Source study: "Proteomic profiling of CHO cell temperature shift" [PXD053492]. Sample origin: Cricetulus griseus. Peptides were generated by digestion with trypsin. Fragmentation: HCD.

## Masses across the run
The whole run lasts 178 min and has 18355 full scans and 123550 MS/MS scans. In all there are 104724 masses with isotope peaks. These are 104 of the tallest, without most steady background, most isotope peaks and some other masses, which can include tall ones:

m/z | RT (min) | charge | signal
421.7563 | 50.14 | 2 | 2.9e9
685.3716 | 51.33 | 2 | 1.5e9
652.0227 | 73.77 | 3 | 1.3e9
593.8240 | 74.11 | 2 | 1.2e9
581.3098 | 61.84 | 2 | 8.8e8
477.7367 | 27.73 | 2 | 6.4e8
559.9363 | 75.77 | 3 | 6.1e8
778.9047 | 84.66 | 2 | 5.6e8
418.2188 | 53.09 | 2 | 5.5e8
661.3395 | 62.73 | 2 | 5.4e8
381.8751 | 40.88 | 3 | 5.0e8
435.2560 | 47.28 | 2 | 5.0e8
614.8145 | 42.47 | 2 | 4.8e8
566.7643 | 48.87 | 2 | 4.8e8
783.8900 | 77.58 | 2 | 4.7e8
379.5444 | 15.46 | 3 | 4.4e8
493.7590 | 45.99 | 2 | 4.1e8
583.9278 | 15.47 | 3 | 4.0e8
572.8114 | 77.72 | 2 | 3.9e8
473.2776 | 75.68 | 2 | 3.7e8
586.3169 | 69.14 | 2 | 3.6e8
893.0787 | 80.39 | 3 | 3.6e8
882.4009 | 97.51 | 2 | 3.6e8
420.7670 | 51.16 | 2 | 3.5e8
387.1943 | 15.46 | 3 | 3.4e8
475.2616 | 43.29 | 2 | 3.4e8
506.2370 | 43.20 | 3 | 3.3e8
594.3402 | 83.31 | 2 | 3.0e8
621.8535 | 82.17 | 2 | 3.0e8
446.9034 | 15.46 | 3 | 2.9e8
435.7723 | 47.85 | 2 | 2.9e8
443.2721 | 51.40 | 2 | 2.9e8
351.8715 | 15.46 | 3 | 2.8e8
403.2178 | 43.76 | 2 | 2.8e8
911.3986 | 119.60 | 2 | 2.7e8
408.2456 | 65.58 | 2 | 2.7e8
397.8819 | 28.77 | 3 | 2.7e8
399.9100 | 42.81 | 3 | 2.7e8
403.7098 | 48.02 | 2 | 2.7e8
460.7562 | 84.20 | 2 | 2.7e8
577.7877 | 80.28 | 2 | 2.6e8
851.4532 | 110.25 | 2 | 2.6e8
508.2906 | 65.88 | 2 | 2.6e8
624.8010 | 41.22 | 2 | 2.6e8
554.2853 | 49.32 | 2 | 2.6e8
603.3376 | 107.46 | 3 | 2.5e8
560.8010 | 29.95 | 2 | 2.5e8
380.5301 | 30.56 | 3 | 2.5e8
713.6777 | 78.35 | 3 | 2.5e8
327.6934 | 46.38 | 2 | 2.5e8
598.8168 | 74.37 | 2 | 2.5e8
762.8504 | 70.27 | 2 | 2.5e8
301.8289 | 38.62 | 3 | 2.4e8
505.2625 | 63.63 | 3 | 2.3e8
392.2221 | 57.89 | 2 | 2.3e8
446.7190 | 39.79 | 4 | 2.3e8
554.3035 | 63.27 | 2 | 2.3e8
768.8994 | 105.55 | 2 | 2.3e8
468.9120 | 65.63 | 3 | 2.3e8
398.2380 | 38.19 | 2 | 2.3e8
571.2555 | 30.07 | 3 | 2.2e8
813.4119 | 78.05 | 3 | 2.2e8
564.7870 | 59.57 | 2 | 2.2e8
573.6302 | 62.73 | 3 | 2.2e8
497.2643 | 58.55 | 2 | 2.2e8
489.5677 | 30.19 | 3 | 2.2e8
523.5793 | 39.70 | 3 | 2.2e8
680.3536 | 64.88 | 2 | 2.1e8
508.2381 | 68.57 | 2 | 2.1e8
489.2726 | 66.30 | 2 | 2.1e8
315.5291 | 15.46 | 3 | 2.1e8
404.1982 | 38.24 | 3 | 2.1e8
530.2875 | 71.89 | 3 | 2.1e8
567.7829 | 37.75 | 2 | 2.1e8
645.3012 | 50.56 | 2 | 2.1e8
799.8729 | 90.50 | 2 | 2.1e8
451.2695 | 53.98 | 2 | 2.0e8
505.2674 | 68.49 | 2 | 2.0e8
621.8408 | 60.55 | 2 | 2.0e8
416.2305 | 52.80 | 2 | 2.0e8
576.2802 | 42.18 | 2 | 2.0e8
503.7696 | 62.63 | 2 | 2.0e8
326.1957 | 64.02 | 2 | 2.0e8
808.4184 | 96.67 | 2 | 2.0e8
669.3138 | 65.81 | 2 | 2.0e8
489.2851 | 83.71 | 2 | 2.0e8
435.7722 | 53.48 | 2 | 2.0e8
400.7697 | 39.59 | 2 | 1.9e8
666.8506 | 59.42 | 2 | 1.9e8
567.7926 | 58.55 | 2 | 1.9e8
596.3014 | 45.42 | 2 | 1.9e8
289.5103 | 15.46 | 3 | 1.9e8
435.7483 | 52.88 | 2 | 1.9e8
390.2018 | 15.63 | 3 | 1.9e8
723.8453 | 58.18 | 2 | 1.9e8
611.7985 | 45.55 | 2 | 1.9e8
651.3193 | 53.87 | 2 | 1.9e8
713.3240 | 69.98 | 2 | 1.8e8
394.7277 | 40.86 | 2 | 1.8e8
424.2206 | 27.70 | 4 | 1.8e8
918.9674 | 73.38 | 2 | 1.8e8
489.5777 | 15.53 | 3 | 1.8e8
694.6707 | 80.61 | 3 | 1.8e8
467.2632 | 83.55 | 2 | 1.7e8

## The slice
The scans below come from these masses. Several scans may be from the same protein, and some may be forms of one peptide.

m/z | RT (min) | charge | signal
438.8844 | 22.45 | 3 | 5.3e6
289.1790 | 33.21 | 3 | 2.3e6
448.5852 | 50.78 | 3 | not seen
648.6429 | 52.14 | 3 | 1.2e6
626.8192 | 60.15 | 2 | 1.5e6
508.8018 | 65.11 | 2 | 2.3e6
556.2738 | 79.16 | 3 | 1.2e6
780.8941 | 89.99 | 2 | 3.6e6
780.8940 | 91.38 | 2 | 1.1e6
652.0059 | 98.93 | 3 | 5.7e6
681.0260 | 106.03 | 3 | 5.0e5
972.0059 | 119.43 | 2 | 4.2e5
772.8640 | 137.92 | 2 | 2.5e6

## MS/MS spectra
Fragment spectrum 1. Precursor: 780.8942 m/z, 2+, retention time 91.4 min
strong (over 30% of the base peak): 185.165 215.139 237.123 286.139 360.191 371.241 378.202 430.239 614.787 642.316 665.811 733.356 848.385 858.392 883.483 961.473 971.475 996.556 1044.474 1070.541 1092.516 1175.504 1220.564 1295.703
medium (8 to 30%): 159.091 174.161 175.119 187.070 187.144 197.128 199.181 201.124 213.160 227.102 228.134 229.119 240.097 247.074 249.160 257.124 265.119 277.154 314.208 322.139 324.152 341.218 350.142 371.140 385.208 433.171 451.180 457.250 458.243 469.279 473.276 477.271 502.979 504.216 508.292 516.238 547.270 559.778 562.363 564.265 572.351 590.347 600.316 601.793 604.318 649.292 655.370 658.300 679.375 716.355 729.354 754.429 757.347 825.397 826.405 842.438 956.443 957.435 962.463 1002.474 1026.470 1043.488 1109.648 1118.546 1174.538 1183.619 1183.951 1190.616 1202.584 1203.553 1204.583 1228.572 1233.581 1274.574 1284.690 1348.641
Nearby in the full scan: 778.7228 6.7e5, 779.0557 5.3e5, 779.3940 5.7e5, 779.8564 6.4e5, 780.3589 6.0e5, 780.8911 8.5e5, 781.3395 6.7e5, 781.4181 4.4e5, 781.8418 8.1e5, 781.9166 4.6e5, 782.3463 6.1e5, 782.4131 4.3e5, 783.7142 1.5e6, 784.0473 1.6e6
Matches: {"LVQQMLDEFGPQR": "firm, 99%"}
Protein: Uroporphyrinogen decarboxylase (Urod, G3GYQ9)
Annotated peaks: y1 (175.12), a2 (185.17), b2 (213.16), b3 (341.22), y4 (457.25), b4 (469.28), b5 (600.32), y10-H2O^2+ (601.79), y5 (604.32), y11-H2O^2+ (665.81), y6 (733.36), y7 (848.39), y8 (961.47), y9 (1092.52), y10-H2O (1202.58), y10-NH3 (1203.55), y10 (1220.56), y11 (1348.64)
Likely co-fragmented peptide: LYTLVLTDPDAPSR (2+), giving b2 (277.15), b3 (378.20), y4 (430.24), y6 (642.32), y7 (757.35), y8 (858.39), y9 (971.48), y10 (1070.54)

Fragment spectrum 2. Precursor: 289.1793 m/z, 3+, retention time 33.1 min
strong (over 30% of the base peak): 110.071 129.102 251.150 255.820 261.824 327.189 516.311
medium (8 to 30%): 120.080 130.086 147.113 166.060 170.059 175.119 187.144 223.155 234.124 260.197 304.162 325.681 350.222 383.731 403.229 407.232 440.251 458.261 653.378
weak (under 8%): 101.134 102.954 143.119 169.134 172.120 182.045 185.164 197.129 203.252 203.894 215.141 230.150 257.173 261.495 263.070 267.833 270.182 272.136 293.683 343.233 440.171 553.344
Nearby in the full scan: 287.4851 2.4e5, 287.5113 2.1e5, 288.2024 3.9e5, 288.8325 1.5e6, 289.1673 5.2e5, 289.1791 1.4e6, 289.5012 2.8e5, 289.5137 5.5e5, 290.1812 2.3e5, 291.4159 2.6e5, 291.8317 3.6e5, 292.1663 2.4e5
Matches: {"VIHLVER": "firm, 99%"}
Protein: Large proline-rich protein BAG6 (Bag6, A0A9J7J2H4)
Annotated peaks: Imm-H (110.07), y1 (175.12), a2 (185.16), int. IH-CO (223.16), int. IH (251.15), y2 (304.16), y5^2+ (327.19), b3 (350.22), y6^2+ (383.73), y3 (403.23), y4 (516.31), y5 (653.38)

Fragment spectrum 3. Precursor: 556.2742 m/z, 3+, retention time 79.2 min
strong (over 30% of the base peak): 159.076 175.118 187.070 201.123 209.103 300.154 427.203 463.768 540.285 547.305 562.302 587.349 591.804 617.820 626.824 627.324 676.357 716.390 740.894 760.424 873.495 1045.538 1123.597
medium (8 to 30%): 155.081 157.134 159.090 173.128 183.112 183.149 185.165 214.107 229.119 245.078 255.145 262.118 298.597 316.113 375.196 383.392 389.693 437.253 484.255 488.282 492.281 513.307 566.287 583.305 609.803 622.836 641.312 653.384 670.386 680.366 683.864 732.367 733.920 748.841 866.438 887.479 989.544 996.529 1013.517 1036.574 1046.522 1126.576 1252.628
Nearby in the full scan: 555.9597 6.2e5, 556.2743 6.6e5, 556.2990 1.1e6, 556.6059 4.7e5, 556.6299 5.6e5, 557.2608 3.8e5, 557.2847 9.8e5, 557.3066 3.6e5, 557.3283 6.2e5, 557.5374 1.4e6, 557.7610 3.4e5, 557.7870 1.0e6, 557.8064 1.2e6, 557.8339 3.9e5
Matches: {"ADEVESYLENLKEK": "firm, 99%"}
Protein: Transmembrane protein 87A (Tmem87a, A0A8C2LJ03)
Annotated peaks: a2 (159.08), b2 (187.07), b3 (316.11), y7^2+ (437.25), y9^2+ (562.30), y10-H2O^2+ (617.82), y10^2+ (626.82), y10^2+ 13C (627.32), y11^2+ (676.36), y12-NH3^2+ (732.37), y12^2+ (740.89), y6 (760.42), y7 (873.50), y8 (1036.57), y9 (1123.60), y10 (1252.63)
Likely co-fragmented peptide: DALLAHGTSFLLHDR (3+), giving y1 (175.12), b3 (300.15), y3 (427.20), y4 (540.29), b9 (866.44), y9 (1045.54)

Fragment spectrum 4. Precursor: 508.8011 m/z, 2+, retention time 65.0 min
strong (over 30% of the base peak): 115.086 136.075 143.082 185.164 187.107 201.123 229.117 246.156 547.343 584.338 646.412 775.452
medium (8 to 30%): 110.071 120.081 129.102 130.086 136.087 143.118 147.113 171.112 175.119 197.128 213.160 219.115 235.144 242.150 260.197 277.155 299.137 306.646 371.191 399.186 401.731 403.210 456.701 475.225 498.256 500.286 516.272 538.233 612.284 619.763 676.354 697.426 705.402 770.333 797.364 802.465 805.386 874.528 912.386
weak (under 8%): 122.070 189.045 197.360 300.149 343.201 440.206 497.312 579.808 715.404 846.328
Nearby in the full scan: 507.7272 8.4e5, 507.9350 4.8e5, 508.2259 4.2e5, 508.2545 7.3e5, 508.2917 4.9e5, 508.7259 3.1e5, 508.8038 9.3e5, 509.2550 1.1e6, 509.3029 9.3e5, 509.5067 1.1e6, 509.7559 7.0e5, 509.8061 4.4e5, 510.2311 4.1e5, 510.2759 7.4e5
Matches: {"AAVEVSSIIK": "firm, 99%"}
Protein: ADP-ribosylation factor GTPase-activating protein 3 (Arfgap3, G3HXT1)
Annotated peaks: a2 (115.09), y1-H2O (129.10), y1-NH3 (130.09), b2 (143.08), y1 (147.11), b3 (242.15), y2 (260.20), b4 (371.19), precursor-NH3^2+ (500.29), y5 (547.34), y6 (646.41), y7 (775.45), y8 (874.53)
Likely co-fragmented peptide: DKLVGAIVYYDGQHNDAR (4+), giving y1 (175.12), y2 (246.16), y4 (475.23), b6 (584.34), y5 (612.28), b7 (697.43), y7 (797.36), y8 (912.39)

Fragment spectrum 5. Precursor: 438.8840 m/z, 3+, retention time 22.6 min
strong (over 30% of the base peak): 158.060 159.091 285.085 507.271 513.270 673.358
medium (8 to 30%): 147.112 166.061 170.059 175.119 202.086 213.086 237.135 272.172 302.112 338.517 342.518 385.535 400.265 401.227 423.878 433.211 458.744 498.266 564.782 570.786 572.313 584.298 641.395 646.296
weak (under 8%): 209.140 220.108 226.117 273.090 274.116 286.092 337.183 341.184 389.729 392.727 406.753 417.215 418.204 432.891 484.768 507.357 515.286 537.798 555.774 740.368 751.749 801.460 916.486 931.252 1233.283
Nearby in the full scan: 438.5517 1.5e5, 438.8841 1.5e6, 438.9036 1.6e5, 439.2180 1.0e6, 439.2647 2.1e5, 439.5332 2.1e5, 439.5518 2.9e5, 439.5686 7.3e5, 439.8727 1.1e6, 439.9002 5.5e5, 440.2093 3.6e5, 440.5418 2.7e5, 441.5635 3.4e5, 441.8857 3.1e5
Matches: {"WDPDKTGDKPR": "firm, 99%"}
Protein: Succinate dehydrogenase [ubiquinone] iron-sulfur subunit, mitochondrial (Sdhb, A0A3L7I8S0)
Annotated peaks: Imm-W (159.09), y1 (175.12), int. DP (213.09), y2 (272.17), a2 (274.12), b2 (302.11), y6^2+ (337.18), y9^3+ (338.52), y7-NH3^2+ (392.73), y3 (400.27), y7^2+ (401.23), precursor-H2O^3+ (432.89), precursor-NH3^3+ (433.21), y8^2+ (458.74), y4-NH3 (498.27), y9^2+ (507.27), y4 (515.29), y10-H2O^2+ (555.77), y10^2+ (564.78), y5 (572.31), y6 (673.36), y7 (801.46), y8 (916.49)

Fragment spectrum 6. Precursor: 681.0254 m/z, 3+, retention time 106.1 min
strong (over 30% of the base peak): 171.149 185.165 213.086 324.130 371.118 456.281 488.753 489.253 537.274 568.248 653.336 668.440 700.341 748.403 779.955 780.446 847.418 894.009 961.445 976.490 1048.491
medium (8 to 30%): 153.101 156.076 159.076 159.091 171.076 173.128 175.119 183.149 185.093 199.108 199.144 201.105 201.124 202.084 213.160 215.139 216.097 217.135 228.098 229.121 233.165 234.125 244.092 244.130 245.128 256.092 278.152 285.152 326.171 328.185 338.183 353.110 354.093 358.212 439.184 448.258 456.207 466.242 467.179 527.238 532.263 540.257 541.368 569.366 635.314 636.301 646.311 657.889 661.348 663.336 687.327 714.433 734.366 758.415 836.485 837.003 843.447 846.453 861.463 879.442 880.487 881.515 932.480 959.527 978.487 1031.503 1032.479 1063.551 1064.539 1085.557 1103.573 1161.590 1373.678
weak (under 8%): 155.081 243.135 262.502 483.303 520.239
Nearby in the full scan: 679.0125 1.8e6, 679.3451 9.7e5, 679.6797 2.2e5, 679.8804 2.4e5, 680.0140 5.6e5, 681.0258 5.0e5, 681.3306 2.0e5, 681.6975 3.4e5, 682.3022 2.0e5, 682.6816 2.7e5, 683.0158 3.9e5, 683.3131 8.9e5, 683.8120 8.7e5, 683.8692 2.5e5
Matches: {"VIKDLVPDLSNFYAQYR": "firm, 99%"}
Protein: Succinate dehydrogenase [ubiquinone] iron-sulfur subunit, mitochondrial (Sdhb, A0A3L7I8S0)
Annotated peaks: y1 (175.12), a2 (185.17), b2 (213.16), int. PDL (326.17), int. DLV (328.19), y2 (338.18), b4 (456.28), y3 (466.24), y4 (537.27), a5 (541.37), b5 (569.37), b6 (668.44), y11^2+ (687.33), y5 (700.34), b15-H2O^2+ (843.45), y6 (847.42), y7 (961.45), y8 (1048.49)

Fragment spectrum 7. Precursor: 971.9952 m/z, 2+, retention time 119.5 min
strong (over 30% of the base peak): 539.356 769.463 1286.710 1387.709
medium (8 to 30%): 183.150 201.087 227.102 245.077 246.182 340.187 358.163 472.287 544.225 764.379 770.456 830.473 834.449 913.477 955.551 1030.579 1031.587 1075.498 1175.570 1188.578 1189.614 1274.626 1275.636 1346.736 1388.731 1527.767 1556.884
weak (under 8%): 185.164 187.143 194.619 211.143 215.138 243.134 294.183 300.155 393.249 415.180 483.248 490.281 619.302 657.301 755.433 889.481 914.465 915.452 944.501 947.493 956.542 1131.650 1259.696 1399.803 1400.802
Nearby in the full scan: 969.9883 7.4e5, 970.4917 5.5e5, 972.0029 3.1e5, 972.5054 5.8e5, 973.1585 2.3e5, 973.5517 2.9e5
Matches: {"AEVDELPSFSVPSLPLSR": "good, 90%"}
Protein: Protoheme IX farnesyltransferase, mitochondrial (LOC100764018, A0A8C2QMP7)
Annotated peaks: b2 (201.09), b3 (300.16), int. ELP (340.19), int. DEL (358.16), b4 (415.18), y4 (472.29), b5 (544.23), b6 (657.30), y7 (769.46), y9 (955.55), b10 (1075.50), y12 (1286.71), y13 (1399.80), y13 13C (1400.80)

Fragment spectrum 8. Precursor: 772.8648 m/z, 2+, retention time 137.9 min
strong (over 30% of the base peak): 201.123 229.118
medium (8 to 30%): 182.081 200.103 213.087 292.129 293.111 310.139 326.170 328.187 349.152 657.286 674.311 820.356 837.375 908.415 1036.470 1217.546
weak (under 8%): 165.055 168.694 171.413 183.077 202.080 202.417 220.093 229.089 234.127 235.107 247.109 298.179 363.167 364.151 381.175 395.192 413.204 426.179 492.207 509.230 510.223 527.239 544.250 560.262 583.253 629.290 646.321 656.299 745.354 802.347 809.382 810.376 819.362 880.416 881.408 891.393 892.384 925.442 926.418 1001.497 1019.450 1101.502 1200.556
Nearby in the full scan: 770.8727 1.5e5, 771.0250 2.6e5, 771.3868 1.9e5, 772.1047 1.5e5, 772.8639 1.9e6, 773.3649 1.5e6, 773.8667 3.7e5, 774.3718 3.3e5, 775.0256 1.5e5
Matches: {"DLVPDLSNFYAQY": "firm, 99%"}
Protein: Succinate dehydrogenase [ubiquinone] iron-sulfur subunit, mitochondrial (Sdhb, A0A3L7I8S0)
Annotated peaks: y1 (182.08), int. AQ (200.10), a2 (201.12), int. SN (202.08), int. PD (213.09), b2 (229.12), int. YA (235.11), y2-H2O (292.13), y2-NH3 (293.11), y2 (310.14), int. PDL (326.17), b3 (328.19), int. SNF (349.15), y3-H2O (363.17), y3-NH3 (364.15), y3 (381.18), int. PDLS (413.20), int. PDLSNF (674.31), y7 (892.38), b9 (1001.50), y10 (1217.55)

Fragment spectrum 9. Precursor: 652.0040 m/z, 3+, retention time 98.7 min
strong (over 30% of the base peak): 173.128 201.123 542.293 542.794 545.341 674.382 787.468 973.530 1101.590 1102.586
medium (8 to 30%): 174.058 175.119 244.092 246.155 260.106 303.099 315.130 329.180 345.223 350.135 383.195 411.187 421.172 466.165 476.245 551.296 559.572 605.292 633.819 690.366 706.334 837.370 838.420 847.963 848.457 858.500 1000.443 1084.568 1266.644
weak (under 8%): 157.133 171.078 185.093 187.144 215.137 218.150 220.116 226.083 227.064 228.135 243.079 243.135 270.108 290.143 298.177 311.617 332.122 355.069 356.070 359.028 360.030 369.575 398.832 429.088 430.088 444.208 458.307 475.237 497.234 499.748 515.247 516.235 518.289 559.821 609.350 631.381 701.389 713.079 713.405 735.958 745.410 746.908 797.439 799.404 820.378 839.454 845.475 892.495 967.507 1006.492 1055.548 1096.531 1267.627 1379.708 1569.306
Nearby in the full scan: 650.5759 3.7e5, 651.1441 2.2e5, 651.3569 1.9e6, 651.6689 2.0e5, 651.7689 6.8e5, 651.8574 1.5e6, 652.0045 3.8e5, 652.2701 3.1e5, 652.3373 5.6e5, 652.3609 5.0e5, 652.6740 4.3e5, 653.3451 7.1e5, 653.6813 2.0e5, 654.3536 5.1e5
Matches: {"VC(+57.02)TTLLGLEEHLNALDR": "good, 90%"}
Protein: Triokinase/FMN cyclase (Tkfc, G3II70)
Annotated peaks: y1 (175.12), b2 (260.11), y2 (290.14), y8-H2O^2+ (475.24), y11^2+ (633.82), y12^2+ (690.37), y6 (701.39), y13^2+ (746.91), y14^2+ (797.44), y15-NH3^2+ (839.45), y15^2+ (847.96), y8 (967.51), y9 (1096.53), y11 (1266.64), y12 (1379.71)
Likely co-fragmented peptide: TVQDALESLVAR (2+), giving b2 (201.12), y2 (246.16), b3 (329.18), y3 (345.22), b4 (444.21), y4 (458.31), b5 (515.25), y5 (545.34), y6 (674.38), y7 (787.47), y8 (858.50), y9 (973.53), y10 (1101.59)

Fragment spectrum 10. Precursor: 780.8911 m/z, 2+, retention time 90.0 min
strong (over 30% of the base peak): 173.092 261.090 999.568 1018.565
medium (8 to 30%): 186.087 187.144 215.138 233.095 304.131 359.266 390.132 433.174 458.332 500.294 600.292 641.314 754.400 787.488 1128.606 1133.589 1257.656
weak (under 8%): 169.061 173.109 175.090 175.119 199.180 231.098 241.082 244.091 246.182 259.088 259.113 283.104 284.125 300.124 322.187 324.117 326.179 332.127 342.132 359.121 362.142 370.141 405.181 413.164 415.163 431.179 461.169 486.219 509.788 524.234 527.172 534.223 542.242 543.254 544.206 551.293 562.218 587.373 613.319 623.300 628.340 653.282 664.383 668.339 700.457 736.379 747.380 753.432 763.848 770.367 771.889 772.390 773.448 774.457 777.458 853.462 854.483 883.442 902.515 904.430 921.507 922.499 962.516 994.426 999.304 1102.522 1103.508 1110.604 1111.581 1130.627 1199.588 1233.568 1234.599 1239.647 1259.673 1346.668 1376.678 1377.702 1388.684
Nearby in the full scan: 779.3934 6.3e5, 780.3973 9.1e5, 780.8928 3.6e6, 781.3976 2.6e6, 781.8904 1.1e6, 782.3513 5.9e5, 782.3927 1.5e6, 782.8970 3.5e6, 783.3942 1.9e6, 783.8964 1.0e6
Matches: {"TAMEEPDSLEVLVK": "firm, 99%"}
Protein: Large proline-rich protein BAG6 (Bag6, A0A9J7J2H4)
Annotated peaks: b2 (173.09), int. ME-CO (233.10), y2 (246.18), int. ME (261.09), b3 (304.13), int. AME (332.13), y3 (359.27), int. MEE (390.13), a4 (405.18), b4-H2O (415.16), b4 (433.17), y4 (458.33), int. AMEE (461.17), y9^2+ (500.29), a5 (534.22), int. PDSLE (542.24), b5-H2O (544.21), b5 (562.22), y5 (587.37), int. PDSLEV (641.31), y6 (700.46), precursor-H2O^2+ (771.89), precursor-H2O^2+ 13C (772.39), y7 (787.49), y8 (902.52), y9 (999.57), y10-H2O (1110.60), y10-NH3 (1111.58), y10 (1128.61), y11-H2O (1239.65), y11 (1257.66), y12 (1388.68)
Likely co-fragmented peptide: GQNEDPGSLLTQFR (2+), giving y1 (175.12), b2 (186.09), y2 (322.19), y4 (551.29), y6 (777.46), y8 (921.51), y9 (1018.57), y10 (1133.59), y12 (1376.68)

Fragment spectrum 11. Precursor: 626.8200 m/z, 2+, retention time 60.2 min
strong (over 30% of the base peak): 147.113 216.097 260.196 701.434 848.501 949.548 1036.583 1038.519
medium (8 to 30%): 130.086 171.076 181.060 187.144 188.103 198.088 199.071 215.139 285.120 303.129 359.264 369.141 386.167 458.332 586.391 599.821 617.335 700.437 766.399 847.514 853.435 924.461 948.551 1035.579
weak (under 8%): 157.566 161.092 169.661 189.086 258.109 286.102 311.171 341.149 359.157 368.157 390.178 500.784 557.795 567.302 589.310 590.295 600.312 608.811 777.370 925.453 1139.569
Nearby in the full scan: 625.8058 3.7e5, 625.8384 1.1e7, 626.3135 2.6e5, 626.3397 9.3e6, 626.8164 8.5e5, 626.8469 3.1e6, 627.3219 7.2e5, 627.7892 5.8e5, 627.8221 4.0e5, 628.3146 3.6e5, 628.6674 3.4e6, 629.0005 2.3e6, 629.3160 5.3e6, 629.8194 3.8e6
Matches: {"LTNASFTEIEK": "firm, 98%"}
Protein: ADP-ribosylation factor GTPase-activating protein 3 (Arfgap3, G3HXT1)
Annotated peaks: y1-NH3 (130.09), y1 (147.11), a2 (187.14), b2 (215.14), b3-H2O (311.17), y6 (766.40), y7 (853.44), y8 (924.46), y9 (1038.52), y10 (1139.57)
Likely co-fragmented peptide: TNSTFNQVVLK (2+), giving b2 (216.10), y2 (260.20), b3 (303.13), y3 (359.26), y4 (458.33), y5 (586.39), y6 (700.44), y8 (948.55), y9 (1035.58)

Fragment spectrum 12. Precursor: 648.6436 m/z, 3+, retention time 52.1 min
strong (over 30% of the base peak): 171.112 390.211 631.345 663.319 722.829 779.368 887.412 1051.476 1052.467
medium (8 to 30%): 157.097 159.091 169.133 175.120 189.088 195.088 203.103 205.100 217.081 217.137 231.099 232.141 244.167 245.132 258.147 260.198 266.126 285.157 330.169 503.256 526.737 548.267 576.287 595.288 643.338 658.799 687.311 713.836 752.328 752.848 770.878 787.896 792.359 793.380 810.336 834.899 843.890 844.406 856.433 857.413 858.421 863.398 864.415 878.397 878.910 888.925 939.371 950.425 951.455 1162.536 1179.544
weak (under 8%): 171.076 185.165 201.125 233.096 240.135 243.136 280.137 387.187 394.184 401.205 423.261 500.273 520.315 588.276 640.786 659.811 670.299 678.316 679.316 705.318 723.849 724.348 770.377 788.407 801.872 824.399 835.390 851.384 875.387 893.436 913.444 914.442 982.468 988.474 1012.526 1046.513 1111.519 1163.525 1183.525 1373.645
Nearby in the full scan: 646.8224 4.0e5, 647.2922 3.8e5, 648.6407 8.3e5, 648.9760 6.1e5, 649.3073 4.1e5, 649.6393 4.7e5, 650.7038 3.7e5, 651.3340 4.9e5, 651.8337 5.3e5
Matches: {"EKEHLQNQMKC(+57.02)LEEK": "tentative, 45%", "another sequence or form": "tentative, 55%"}
Protein: Guanylate-binding protein 1-like isoform X2 (LOC100750355, A0A9J7F5M5), if the peptide is right
Annotated peaks: y3^2+ (203.10), b2-H2O (240.14), b2 (258.15), b3 (387.19), y4-H2O (500.27), y5 (678.32), b11-NH3^2+ (705.32), b11^2+ (713.84), b12^2+ (770.38), y12-NH3^2+ (770.88), y12^2+ (779.37), y6-H2O (788.41), b13^2+ (834.90), y13-NH3^2+ (835.39), y13^2+ (843.89), y9-NH3 (1162.54), y9 (1179.54)

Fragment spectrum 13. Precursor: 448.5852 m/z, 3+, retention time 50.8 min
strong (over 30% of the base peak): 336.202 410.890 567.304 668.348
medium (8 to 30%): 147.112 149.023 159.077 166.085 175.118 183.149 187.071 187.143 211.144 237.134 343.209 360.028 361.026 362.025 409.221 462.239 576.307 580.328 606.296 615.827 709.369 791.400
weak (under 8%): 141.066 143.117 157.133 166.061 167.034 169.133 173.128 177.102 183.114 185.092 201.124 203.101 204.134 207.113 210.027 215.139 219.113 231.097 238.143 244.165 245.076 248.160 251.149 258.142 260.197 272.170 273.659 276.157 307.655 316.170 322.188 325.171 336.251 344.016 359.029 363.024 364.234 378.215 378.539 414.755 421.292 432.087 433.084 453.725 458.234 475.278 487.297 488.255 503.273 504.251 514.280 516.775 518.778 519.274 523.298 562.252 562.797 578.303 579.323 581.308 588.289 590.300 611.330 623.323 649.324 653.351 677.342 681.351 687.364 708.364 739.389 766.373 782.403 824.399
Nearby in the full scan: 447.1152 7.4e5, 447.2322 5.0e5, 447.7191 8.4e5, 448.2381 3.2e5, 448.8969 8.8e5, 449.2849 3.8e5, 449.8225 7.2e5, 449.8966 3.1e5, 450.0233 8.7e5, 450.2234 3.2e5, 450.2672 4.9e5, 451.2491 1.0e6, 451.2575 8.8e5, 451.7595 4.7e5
Matches: {"LPPLPPRDDAPR": "firm, 99%"}
Protein: Protein CREG1 isoform X1 (Creg1, A0A9J7G3N1)
Annotated peaks: y1 (175.12), a2 (183.15), b2 (211.14), y2 (272.17), y3 (343.21), y10^3+ (378.54), y11^3+ (410.89), y8-NH3^2+ (453.73), y4 (458.23), y8^2+ (462.24), y9^2+ (518.78), y10^2+ (567.30), b11-H2O^2+ (576.31), y11^2+ (615.83)

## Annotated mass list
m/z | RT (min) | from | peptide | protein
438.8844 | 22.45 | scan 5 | WDPDKTGDKPR | Sdhb
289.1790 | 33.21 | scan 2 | VIHLVER | Bag6
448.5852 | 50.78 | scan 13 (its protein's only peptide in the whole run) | LPPLPPRDDAPR | Creg1 (rests on one peptide)
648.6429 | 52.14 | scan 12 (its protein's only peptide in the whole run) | EKEHLQNQMKC(+57.02)LEEK (only a guess) | Guanylate-binding protein 1-like isoform X2 (A0A9J7F5M5), if the peptide is right (rests on one peptide)
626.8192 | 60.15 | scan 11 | LTNASFTEIEK | Arfgap3
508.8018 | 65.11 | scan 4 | AAVEVSSIIK | Arfgap3
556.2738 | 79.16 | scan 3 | ADEVESYLENLKEK | Tmem87a
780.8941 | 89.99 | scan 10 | TAMEEPDSLEVLVK | Bag6
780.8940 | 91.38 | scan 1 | LVQQMLDEFGPQR | Urod
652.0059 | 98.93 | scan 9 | VC(+57.02)TTLLGLEEHLNALDR | Tkfc
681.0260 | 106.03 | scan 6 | VIKDLVPDLSNFYAQYR | Sdhb
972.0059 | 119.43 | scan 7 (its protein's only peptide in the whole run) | AEVDELPSFSVPSLPLSR | Protoheme IX farnesyltransferase, mitochondrial (A0A8C2QMP7) (rests on one peptide)
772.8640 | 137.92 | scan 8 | DLVPDLSNFYAQY | Sdhb

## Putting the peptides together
- Scans 2 and 10: 2 peptides of Large proline-rich protein BAG6 (Bag6, A0A9J7J2H4). These scans cover residues 9-22 and 81-87 of its 1195 residues.
- Scans 4 and 11: 2 peptides of ADP-ribosylation factor GTPase-activating protein 3 (Arfgap3, G3HXT1). These scans cover residues 206-215 and 237-247 of its 517 residues.
- Scans 5, 6 and 8: 3 peptides of Succinate dehydrogenase [ubiquinone] iron-sulfur subunit, mitochondrial (Sdhb, A0A3L7I8S0). These scans cover residues 53-63 and 141-157 of its 286 residues.